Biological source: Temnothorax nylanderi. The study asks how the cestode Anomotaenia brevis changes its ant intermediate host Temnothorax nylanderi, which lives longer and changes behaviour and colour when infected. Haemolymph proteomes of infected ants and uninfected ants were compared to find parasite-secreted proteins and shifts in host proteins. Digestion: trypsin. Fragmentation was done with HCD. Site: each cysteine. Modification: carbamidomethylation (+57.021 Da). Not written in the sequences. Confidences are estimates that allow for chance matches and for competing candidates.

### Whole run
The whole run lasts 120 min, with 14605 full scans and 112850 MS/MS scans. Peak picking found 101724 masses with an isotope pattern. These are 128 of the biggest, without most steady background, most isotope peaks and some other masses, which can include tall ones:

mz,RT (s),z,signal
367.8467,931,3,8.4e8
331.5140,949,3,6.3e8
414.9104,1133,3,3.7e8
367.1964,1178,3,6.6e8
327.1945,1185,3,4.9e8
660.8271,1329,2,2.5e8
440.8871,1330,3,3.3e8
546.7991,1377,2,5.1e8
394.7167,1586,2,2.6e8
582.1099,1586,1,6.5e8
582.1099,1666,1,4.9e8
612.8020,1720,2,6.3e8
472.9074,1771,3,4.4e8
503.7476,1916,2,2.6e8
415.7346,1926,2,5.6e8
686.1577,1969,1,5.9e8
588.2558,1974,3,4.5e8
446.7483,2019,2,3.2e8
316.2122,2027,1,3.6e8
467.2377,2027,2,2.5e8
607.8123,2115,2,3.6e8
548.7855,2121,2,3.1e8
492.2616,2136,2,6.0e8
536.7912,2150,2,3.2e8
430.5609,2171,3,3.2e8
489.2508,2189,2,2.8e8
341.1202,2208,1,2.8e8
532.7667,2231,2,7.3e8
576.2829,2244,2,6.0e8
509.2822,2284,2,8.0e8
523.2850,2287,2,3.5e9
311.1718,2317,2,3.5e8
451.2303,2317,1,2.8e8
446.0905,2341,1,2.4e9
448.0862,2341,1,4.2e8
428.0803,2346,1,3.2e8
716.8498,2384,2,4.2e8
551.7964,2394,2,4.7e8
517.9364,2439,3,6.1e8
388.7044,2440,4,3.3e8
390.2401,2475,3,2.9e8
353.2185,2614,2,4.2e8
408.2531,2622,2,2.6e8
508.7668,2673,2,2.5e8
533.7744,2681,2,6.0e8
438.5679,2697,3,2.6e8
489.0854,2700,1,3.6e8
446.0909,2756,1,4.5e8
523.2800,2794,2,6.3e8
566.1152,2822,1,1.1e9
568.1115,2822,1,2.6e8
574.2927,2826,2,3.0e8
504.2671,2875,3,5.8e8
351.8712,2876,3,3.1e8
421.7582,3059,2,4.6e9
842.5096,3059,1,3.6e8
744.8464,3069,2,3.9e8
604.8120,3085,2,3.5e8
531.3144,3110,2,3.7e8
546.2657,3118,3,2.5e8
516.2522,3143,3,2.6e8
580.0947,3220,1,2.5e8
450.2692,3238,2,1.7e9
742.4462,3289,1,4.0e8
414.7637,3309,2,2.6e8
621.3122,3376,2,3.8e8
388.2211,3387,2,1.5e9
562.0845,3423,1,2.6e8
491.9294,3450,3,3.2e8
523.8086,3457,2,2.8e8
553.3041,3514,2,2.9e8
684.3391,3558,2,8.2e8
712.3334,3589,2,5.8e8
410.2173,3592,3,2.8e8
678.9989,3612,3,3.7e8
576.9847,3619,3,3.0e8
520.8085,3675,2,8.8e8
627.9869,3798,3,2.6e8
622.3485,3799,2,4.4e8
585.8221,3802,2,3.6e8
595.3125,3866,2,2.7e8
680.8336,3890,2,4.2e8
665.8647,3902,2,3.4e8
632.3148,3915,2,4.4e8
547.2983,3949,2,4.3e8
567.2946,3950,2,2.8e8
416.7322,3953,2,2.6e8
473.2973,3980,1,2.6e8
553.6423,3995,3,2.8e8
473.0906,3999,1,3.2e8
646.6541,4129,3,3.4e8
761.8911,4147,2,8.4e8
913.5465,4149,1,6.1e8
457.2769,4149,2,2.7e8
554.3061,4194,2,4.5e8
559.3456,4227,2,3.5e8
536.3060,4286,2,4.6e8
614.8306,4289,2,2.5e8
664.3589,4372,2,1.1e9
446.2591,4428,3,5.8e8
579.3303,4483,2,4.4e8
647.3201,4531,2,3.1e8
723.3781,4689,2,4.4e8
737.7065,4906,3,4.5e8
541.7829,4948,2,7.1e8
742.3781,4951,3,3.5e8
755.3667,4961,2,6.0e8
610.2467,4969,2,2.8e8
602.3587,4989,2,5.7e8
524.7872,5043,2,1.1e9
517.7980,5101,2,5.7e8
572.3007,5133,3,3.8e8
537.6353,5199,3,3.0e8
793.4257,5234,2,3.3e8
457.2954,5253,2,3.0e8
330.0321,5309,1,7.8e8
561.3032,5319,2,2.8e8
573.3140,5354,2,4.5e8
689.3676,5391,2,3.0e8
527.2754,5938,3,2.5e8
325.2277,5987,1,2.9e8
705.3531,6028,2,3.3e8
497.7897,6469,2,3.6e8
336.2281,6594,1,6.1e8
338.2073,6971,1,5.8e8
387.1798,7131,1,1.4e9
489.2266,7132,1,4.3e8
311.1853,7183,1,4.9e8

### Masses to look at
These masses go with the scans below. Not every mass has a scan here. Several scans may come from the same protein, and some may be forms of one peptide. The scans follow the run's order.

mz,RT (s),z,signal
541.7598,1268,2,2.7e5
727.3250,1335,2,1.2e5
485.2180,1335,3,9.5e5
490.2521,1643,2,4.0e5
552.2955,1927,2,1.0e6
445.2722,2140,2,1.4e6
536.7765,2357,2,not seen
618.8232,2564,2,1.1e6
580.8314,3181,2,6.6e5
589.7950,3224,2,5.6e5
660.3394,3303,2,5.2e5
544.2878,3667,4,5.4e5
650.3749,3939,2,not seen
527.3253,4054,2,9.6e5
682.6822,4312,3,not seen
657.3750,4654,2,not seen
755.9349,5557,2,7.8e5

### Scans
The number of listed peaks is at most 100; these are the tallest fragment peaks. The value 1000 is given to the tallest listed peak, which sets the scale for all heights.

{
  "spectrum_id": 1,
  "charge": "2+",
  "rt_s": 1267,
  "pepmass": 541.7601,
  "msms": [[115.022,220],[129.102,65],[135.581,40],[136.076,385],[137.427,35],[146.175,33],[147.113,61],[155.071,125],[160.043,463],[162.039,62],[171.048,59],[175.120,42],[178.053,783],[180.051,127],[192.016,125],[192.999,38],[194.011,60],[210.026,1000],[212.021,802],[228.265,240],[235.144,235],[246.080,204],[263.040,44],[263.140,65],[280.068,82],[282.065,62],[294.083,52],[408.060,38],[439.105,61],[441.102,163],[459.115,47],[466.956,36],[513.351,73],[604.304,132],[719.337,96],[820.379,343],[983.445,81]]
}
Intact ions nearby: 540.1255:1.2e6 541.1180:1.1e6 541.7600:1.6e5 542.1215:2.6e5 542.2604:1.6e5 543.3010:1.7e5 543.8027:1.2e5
Candidates, best first:
1. VYTDTEAQR: firm
Matched peaks: 136.076 immonium Y, 175.120 y1, 235.144 a2, 263.140 b2, 604.304 y5, 719.337 y6, 820.379 y7, 983.445 y8

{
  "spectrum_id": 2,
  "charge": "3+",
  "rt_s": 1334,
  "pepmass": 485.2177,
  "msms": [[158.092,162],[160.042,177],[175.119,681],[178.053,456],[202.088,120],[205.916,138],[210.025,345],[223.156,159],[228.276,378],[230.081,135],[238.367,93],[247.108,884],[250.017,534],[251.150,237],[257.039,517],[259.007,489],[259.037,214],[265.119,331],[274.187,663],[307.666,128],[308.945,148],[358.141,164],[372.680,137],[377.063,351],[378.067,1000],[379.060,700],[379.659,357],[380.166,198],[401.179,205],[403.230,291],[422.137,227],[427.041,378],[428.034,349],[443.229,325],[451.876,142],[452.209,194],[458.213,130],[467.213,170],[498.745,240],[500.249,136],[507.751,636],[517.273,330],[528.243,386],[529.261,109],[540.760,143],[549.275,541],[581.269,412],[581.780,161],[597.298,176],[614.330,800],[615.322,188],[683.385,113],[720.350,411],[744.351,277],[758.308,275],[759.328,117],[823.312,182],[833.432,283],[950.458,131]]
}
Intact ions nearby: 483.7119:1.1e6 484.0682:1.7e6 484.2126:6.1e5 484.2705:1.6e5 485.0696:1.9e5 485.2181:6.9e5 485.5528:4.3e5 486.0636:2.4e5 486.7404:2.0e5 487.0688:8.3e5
Candidates, best first:
1. EYM(ox)ERDPNEVR: firm
Matched peaks: 158.092 y1-NH3, 175.119 y1, 265.119 a2, 274.187 y2, 307.666 y5(2+), 401.179 int ERD, 403.230 y3, 422.137 b3-H2O, 443.229 y7(2+), 498.745 y8-H2O(2+), 500.249 y4-NH3, 507.751 y8(2+), 517.273 y4, 581.269 y9(2+), 597.298 y5-NH3, 614.330 y5

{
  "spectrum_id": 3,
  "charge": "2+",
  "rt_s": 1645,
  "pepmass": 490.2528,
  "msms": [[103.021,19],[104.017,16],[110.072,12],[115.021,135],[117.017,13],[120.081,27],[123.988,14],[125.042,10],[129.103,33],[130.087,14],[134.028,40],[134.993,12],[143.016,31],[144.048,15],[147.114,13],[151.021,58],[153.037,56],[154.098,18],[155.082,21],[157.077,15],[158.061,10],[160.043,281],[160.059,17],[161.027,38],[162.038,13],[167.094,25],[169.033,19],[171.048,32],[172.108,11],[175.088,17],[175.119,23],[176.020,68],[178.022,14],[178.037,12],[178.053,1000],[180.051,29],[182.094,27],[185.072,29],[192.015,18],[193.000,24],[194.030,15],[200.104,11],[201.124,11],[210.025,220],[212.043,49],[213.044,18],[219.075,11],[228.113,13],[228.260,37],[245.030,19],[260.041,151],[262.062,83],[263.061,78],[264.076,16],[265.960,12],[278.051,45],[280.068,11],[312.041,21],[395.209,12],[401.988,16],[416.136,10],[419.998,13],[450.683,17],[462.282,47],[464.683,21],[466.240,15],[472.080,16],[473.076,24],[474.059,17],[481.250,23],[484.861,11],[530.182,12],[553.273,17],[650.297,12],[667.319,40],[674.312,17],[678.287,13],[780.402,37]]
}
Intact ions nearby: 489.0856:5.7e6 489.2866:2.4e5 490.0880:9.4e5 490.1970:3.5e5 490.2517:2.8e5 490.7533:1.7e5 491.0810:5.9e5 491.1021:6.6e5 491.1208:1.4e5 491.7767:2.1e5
Candidates, best first:
1. QALNSAGYR: good
Matched peaks: 172.108 a2, 175.119 y1, 182.094 b2-H2O, 200.104 b2, 395.209 y3, 466.240 y4, 481.250 parent-H2O(2+), 553.273 y5, 650.297 y6-NH3, 667.319 y6, 780.402 y7

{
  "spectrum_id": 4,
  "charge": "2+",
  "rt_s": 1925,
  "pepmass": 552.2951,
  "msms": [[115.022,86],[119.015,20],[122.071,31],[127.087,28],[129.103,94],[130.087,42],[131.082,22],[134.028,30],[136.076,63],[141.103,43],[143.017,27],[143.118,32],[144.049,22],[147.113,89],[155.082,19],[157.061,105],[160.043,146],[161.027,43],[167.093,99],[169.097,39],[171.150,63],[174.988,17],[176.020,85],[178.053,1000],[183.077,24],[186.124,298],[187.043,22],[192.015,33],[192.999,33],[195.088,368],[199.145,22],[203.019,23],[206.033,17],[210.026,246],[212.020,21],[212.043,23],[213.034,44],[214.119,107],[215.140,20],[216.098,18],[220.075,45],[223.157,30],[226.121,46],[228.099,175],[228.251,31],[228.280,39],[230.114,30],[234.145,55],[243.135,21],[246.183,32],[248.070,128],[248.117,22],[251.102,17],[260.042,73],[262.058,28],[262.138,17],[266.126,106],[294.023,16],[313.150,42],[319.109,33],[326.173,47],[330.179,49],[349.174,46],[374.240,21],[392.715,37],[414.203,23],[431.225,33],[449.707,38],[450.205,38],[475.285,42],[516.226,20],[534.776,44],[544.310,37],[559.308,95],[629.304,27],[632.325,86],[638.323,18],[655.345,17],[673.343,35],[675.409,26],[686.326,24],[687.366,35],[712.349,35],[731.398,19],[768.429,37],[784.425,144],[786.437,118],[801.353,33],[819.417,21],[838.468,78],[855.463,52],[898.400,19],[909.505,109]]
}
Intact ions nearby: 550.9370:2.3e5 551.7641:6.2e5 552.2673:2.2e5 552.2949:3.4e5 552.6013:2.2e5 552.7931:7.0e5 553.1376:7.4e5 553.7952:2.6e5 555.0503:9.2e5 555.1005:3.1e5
Candidates, best first:
1. GHAYSITQVK: firm
Matched peaks: 129.103 y1-H2O, 130.087 y1-NH3, 136.076 immonium Y, 147.113 y1, 167.093 a2, 195.088 b2, 246.183 y2, 248.117 b3-H2O, 266.126 b3, 374.240 y3, 475.285 y4, 516.226 b5, 629.304 b6, 675.409 y6, 712.349 b7-H2O, 838.468 y7, 909.505 y8

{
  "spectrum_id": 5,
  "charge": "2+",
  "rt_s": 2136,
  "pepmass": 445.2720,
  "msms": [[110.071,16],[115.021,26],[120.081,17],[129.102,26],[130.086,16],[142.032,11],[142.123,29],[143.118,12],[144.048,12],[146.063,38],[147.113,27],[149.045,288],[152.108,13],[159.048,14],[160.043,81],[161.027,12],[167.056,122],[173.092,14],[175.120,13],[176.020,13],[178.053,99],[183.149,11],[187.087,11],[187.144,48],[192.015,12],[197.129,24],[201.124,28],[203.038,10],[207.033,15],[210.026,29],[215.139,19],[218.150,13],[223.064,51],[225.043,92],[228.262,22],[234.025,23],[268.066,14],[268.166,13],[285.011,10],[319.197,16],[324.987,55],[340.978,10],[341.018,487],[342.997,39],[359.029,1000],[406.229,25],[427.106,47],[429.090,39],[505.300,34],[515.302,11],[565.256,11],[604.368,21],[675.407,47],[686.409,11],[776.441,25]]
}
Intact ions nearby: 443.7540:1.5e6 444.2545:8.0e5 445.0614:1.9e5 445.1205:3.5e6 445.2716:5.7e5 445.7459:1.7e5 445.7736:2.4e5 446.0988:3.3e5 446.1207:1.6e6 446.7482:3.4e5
Candidates, best first:
1. LTAVVSTAK: good
Matched peaks: 129.102 y1-H2O, 130.086 y1-NH3, 147.113 y1, 187.144 a2, 197.129 b2-H2O, 201.124 y2-NH3, 215.139 b2, 218.150 y2, 268.166 b3-H2O, 319.197 y3, 406.229 y4, 505.300 y5, 604.368 y6, 675.407 y7, 776.441 y8

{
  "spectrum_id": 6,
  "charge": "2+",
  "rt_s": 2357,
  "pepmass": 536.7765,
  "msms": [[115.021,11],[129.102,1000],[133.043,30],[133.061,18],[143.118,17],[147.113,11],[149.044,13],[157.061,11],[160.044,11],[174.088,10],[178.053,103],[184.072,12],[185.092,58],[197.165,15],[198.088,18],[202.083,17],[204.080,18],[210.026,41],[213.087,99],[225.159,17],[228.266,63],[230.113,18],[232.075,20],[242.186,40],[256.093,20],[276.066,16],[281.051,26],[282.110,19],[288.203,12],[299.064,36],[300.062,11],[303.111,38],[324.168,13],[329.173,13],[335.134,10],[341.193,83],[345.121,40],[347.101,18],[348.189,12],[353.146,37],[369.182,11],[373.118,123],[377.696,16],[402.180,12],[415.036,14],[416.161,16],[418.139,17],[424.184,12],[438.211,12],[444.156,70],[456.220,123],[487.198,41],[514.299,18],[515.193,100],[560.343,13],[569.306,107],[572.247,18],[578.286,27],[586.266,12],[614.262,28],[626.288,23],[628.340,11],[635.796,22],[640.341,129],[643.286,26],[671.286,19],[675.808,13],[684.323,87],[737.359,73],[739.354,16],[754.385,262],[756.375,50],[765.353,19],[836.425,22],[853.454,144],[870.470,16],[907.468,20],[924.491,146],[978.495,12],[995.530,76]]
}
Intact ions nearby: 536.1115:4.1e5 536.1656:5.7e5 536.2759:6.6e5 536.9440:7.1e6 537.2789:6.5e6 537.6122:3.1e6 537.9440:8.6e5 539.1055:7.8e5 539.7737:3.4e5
Candidates, best first:
1. NSIENPEIR via the M+1 peak: speculative
Matched peaks: 174.088 a2, 184.072 b2-H2O, 202.083 b2, 288.203 y2, 514.299 y4, 628.340 y5, 870.470 y7

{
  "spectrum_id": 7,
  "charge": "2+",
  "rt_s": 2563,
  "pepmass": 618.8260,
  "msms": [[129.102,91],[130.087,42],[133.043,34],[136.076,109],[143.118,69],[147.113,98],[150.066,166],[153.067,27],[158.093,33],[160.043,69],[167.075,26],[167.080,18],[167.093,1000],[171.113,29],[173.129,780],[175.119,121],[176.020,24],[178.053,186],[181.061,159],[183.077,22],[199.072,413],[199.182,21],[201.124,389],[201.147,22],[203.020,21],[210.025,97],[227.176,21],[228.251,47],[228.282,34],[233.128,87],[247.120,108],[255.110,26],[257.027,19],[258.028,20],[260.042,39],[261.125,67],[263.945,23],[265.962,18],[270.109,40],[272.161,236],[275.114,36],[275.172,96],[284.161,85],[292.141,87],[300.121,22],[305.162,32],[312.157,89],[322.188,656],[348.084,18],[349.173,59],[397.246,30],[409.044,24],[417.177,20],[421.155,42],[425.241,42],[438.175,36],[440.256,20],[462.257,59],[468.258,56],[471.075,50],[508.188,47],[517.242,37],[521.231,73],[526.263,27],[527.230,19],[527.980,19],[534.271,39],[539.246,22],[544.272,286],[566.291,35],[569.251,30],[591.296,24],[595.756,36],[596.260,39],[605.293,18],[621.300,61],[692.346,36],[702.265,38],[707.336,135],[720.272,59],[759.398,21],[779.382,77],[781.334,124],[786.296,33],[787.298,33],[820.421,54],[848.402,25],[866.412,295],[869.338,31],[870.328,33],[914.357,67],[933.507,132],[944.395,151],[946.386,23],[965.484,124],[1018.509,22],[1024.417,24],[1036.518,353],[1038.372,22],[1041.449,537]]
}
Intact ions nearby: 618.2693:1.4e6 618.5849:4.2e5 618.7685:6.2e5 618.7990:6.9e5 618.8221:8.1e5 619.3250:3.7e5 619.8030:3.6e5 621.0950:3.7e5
Candidates, best first:
1. TVAVSSTELSDK: good
Matched peaks: 129.102 y1-H2O, 130.087 y1-NH3, 147.113 y1, 173.129 a2, 201.124 b2, 272.161 b3, 349.173 y3, 440.256 b5-H2O, 462.257 y4, 591.296 y5, 692.346 y6, 779.382 y7, 848.402 y8-H2O, 866.412 y8, 965.484 y9, 1018.509 y10-H2O, 1036.518 y10

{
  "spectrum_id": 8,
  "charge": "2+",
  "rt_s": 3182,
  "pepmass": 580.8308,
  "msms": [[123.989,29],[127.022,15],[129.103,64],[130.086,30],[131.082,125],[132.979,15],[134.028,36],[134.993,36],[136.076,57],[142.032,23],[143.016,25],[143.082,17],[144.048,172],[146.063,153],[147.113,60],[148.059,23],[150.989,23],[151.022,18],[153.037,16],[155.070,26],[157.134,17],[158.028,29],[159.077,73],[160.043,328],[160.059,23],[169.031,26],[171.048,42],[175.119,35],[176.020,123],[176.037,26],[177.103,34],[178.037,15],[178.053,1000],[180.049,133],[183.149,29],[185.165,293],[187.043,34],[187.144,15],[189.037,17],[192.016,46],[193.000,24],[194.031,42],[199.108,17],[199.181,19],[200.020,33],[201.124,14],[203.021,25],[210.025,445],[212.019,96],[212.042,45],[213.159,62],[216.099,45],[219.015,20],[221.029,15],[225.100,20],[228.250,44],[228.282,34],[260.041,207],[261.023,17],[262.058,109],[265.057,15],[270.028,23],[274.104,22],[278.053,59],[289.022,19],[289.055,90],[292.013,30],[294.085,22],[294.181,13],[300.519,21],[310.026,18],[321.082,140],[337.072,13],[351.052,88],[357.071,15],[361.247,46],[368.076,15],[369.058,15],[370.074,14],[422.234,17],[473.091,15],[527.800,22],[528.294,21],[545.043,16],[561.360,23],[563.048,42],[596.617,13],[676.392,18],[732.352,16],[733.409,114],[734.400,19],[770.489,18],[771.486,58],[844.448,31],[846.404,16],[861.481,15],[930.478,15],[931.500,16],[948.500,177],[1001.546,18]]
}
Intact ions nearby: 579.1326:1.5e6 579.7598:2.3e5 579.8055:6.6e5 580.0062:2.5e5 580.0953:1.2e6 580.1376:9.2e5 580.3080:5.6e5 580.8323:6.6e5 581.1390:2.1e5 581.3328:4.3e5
Candidates, best first:
1. LVSQGDSITLK: firm
Matched peaks: 129.103 y1-H2O, 130.086 y1-NH3, 147.113 y1, 185.165 a2, 213.159 b2, 361.247 y3, 422.234 y8-H2O(2+), 561.360 y5, 676.392 y6, 733.409 y7, 844.448 y8-NH3, 861.481 y8, 930.478 y9-H2O, 948.500 y9

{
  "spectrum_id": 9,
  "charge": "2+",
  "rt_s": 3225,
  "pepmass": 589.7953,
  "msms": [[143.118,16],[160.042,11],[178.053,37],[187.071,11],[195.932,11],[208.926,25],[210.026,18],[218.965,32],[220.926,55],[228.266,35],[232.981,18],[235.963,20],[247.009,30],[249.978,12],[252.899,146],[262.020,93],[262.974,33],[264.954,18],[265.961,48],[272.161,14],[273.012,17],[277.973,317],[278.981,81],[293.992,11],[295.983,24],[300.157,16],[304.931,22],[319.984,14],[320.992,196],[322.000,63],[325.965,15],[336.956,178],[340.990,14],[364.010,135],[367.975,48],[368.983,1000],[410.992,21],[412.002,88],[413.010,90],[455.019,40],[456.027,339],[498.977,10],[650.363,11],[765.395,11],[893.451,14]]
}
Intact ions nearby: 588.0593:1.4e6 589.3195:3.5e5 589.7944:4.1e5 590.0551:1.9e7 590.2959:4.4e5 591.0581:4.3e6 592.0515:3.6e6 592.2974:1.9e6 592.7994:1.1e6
Candidates, best first:
1. GEVQDFNTLR: fair
Matched peaks: 187.071 b2, 650.363 y5, 765.395 y6, 893.451 y7

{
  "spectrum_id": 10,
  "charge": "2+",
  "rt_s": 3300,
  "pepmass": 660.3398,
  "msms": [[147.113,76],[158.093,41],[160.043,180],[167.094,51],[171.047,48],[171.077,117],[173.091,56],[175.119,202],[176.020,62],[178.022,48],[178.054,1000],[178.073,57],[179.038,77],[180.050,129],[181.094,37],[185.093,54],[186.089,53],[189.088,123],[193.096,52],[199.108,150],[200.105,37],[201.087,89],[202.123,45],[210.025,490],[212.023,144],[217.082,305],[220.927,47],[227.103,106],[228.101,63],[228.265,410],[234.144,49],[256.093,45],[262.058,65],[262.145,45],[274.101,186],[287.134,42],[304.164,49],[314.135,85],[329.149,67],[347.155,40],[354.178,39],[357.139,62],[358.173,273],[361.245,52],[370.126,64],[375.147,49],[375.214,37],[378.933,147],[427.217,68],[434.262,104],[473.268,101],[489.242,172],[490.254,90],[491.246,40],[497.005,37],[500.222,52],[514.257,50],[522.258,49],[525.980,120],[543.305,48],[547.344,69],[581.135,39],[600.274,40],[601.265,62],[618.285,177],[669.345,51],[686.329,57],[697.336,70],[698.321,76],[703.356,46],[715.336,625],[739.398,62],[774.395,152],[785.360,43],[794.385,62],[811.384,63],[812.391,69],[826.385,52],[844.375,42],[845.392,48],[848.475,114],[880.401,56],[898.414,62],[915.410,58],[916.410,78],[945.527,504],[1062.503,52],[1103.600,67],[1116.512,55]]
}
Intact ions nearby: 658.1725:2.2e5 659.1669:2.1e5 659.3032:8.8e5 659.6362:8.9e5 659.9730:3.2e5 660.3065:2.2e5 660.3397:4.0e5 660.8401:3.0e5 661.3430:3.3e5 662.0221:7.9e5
Candidates, best first:
1. TDGTPSDVSVTLK: firm
Matched peaks: 147.113 y1, 189.088 a2, 217.082 b2, 256.093 b3-H2O, 274.101 b3, 347.155 a4, 357.139 b4-H2O, 361.245 y3, 375.147 b4, 473.268 y9(2+), 543.305 y11-H2O(2+), 547.344 y5, 848.475 y8, 945.527 y9, 1103.600 y11

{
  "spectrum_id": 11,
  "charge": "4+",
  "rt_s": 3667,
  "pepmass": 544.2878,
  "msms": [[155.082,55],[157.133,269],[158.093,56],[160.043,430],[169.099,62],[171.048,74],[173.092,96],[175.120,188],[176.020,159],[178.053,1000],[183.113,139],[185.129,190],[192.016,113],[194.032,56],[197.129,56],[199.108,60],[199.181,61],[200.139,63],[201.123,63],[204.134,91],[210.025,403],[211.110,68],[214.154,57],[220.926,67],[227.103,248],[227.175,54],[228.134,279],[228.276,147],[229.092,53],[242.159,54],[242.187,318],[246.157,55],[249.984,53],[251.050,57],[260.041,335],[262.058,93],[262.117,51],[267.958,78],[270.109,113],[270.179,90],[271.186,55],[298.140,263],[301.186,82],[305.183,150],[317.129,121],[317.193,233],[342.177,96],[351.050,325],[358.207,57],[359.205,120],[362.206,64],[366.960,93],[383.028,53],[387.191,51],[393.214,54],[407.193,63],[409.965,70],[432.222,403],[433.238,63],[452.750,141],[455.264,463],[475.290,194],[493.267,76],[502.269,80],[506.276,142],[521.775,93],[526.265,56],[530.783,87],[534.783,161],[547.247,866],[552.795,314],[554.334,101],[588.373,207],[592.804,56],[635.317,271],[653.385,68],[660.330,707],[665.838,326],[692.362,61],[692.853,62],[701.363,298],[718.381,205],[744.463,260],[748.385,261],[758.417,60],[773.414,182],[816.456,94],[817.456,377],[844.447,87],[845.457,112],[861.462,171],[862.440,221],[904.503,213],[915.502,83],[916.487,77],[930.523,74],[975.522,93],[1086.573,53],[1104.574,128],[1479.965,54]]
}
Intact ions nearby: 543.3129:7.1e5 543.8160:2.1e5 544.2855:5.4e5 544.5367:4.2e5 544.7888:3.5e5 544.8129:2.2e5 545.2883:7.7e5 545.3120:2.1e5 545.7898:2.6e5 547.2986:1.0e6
Candidates, best first:
1. KPAPINHGSTTPEALLDDAAR: firm
Matched peaks: 158.093 y1-NH3, 175.120 y1, 246.157 y2, 298.140 int PEA, 317.193 y3, 432.222 y4, 493.267 b10-H2O(2+), 502.269 b10(2+), 547.247 y5, 552.795 b11(2+), 592.804 b12-NH3(2+), 660.330 y6, 665.838 b13(2+), 692.362 b14-H2O(2+), 692.853 b14-NH3(2+), 701.363 b14(2+), 758.417 b7, 773.414 y7, 844.447 y8, 1086.573 b11-H2O, 1104.574 b11

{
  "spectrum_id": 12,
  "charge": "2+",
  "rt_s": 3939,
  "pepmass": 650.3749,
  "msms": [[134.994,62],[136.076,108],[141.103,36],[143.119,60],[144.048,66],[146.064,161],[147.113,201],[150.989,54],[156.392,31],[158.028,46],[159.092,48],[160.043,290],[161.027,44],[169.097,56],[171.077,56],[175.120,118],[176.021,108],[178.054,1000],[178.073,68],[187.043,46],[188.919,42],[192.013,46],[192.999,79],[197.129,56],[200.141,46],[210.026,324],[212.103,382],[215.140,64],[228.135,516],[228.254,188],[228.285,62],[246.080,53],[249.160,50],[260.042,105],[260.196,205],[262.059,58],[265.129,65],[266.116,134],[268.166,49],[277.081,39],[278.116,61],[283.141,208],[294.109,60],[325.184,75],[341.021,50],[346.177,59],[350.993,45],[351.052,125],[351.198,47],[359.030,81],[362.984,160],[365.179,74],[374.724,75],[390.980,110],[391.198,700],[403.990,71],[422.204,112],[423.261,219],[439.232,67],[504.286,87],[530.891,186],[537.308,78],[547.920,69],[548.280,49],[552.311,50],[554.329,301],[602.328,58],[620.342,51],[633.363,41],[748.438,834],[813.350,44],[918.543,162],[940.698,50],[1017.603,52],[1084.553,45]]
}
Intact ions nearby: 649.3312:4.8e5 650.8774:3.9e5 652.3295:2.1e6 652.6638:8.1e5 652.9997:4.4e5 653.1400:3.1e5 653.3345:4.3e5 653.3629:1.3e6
Candidates, best first:
1. NPAVGLPPPPGGVK: firm
Matched peaks: 147.113 y1, 212.103 b2, 228.135 int AVG, 265.129 b3-H2O, 266.116 b3-NH3, 268.166 int PAV, 283.141 b3, 365.179 b4-NH3, 374.724 y8(2+), 422.204 b5-NH3, 439.232 b5, 537.308 y6-NH3, 552.311 b6, 554.329 y6, 748.438 y8, 918.543 y10, 1017.603 y11

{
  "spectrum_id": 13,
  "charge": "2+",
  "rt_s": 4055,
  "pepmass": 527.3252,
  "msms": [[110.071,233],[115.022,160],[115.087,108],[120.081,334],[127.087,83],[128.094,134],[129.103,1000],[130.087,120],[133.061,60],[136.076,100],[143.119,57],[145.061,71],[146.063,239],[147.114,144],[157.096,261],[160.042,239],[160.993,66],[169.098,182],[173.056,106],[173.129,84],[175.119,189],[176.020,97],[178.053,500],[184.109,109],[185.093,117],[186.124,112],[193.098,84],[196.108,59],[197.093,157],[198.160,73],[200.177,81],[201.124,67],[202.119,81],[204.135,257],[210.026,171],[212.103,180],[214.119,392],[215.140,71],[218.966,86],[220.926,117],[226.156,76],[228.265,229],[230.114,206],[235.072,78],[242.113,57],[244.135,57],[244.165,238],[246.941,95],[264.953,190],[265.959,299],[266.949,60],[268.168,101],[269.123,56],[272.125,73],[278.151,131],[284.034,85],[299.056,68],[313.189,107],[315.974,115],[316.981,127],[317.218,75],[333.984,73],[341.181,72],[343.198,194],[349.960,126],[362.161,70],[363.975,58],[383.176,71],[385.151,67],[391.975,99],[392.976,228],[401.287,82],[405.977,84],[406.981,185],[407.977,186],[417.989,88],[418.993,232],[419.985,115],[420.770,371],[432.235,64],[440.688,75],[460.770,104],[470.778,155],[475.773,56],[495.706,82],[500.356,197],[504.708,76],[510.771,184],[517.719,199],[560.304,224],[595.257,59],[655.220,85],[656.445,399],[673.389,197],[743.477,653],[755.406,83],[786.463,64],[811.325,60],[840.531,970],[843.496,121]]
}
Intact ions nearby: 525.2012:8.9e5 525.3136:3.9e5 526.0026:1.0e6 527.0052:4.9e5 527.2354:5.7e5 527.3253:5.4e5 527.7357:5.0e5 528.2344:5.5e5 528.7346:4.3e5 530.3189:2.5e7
Candidates, best first:
1. VNPSGVVILR: firm
Matched peaks: 175.119 y1, 186.124 a2, 196.108 b2-H2O, 197.093 b2-NH3, 214.119 b2, 242.113 int PSG, 341.181 int PSGV, 343.198 int SGVV, 401.287 y3, 420.770 y8(2+), 500.356 y4, 656.445 y6, 743.477 y7, 840.531 y8

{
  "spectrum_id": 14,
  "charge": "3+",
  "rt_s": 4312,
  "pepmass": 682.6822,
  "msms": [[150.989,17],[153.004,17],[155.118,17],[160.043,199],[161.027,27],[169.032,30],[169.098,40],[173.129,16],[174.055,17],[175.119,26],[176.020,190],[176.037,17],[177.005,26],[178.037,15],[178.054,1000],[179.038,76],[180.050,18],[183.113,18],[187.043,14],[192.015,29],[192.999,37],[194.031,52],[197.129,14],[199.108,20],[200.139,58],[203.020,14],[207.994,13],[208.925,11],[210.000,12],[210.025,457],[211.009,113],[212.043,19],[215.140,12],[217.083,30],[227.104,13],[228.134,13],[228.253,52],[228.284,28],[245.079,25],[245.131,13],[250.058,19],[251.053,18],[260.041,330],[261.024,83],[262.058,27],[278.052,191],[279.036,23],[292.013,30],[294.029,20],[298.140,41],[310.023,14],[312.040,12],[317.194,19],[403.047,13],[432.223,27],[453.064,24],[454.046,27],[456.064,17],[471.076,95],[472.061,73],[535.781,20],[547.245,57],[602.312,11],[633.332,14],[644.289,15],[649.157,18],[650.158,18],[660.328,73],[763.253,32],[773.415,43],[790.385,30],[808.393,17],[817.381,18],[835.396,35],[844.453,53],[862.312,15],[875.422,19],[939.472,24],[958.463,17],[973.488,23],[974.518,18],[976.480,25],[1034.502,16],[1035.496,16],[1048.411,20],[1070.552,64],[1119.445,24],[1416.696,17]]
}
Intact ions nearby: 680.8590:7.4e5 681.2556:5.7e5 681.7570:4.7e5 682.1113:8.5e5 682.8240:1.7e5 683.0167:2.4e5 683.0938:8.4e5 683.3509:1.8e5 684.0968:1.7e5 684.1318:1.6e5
Compared with scan 11, the neutral mass is about 128.10 Da lighter. The peaks in common include scan 11's y1, y3, y4, y5, y6, y7 and y8. Shifted by that mass: that scan's b11 to 976.480 (b10 here).
Candidates, best first:
1. PAPINHGSTTPEALLDDAAR: good
Matched peaks: 169.098 b2, 175.119 y1, 317.194 y3, 432.223 y4, 535.781 y10(2+), 547.245 y5, 660.328 y6, 773.415 y7, 844.453 y8, 875.422 b9, 939.472 y18(2+), 958.463 b10-H2O, 973.488 y9, 976.480 b10, 1070.552 y10, 1416.696 y14

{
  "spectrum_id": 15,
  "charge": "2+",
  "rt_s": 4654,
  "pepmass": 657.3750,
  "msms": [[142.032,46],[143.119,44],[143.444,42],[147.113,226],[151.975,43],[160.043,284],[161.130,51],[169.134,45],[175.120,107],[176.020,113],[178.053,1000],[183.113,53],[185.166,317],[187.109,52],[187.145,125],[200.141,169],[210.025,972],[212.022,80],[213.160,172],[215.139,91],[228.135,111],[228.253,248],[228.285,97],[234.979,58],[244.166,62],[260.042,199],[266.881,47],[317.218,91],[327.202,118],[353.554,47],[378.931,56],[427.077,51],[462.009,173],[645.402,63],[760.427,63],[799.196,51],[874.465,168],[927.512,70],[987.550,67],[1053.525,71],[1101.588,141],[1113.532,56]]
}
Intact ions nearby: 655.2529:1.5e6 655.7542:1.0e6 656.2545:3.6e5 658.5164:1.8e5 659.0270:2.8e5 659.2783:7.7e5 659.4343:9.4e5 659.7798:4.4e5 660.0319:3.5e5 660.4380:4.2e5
Candidates, best first:
1. VLNLNDNTIGLK: firm
Matched peaks: 147.113 y1, 185.166 a2, 213.160 b2, 317.218 y3, 327.202 b3, 645.402 y6, 760.427 y7, 874.465 y8, 987.550 y9, 1101.588 y10

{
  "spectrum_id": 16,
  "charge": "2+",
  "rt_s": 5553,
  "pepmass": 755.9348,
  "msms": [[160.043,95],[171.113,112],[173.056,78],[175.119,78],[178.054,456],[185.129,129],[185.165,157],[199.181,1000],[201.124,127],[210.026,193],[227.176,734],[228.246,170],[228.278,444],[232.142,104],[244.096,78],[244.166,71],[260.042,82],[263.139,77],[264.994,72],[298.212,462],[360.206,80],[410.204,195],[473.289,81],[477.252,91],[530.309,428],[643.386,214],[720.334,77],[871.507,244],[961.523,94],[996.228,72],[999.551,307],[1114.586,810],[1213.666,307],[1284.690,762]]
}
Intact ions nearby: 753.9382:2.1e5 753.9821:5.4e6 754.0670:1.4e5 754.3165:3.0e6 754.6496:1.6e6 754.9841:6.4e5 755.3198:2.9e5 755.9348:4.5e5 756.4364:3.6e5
Candidates, best first:
1. IIAVDQDLLGIQGR: firm
Matched peaks: 171.113 int AV, 175.119 y1, 185.129 int IA, 199.181 a2, 227.176 b2, 232.142 y2, 298.212 b3, 360.206 y3, 473.289 y4, 530.309 y5, 643.386 y6, 871.507 y8, 999.551 y9, 1114.586 y10, 1213.666 y11, 1284.690 y12

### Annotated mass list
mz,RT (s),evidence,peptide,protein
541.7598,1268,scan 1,VYTDTEAQR,Pyridoxal kinase (A0A6J1R8C4)
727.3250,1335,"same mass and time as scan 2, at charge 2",EYM(ox)ERDPNEVR,Ubiquitin carboxyl-terminal hydrolase (A0A6J1PU14)
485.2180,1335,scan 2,EYM(ox)ERDPNEVR,Ubiquitin carboxyl-terminal hydrolase (A0A6J1PU14)
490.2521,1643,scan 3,QALNSAGYR,receptor protein-tyrosine kinase (A0A4S2KIW2)
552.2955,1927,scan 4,GHAYSITQVK,receptor protein-tyrosine kinase (A0A4S2KIW2)
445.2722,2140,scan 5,LTAVVSTAK,Pyridoxal kinase (A0A6J1R8C4)
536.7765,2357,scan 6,NSIENPEIR via the M+1 peak (only a guess),"Pyridoxal kinase (A0A6J1R8C4), if the peptide is right"
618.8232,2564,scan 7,TVAVSSTELSDK,Pyridoxal kinase (A0A6J1R8C4)
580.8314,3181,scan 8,LVSQGDSITLK,NECAP-like protein CG9132 (A0A6J1QJ73)
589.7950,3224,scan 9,GEVQDFNTLR (uncertain),"receptor protein-tyrosine kinase (A0A4S2KIW2), if the peptide is right"
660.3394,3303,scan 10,TDGTPSDVSVTLK,Alpha-galactosidase (A0A6J1RBL9)
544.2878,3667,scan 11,KPAPINHGSTTPEALLDDAAR,Ubiquitin carboxyl-terminal hydrolase (A0A6J1PU14)
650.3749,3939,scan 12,NPAVGLPPPPGGVK,NECAP-like protein CG9132 (A0A6J1QJ73)
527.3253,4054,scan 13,VNPSGVVILR,Alpha-galactosidase (A0A6J1RBL9)
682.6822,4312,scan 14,PAPINHGSTTPEALLDDAAR,Ubiquitin carboxyl-terminal hydrolase (A0A6J1PU14)
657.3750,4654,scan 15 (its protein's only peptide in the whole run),VLNLNDNTIGLK,Ran GTPase-activating protein 1 (A0A6J1QI30) (rests on one peptide)
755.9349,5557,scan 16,IIAVDQDLLGIQGR,Alpha-galactosidase (A0A6J1RBL9)

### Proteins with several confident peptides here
- Scans 1, 5 and 7: 3 peptides of Pyridoxal kinase (LOC112466816, A0A6J1R8C4, Temnothorax curvispinosus). These scans cover residues 180-200 and 261-269 of its 296 residues. Scan 6 may belong here too.
- Scans 2, 11 and 14: 3 peptides of Ubiquitin carboxyl-terminal hydrolase (LOC112455187, A0A6J1PU14, Temnothorax curvispinosus). These scans cover residues 181-201 and 205-215 of its 225 residues.
- Scans 3 and 4: 2 peptides of receptor protein-tyrosine kinase (DBV15_05971, A0A4S2KIW2, Temnothorax longispinosus). These scans cover residues 1505-1514 and 1939-1947 of its 2062 residues. Scan 9 may belong here too.
- Scans 8 and 12: 2 peptides of NECAP-like protein CG9132 (LOC112460250, A0A6J1QJ73, Temnothorax curvispinosus). These scans cover residues 46-56 and 176-189 of its 252 residues.
- Scans 10, 13 and 16: 3 peptides of Alpha-galactosidase (LOC112467800, A0A6J1RBL9, Temnothorax curvispinosus). These scans cover residues 305-318, 352-364 and 398-407 of its 436 residues.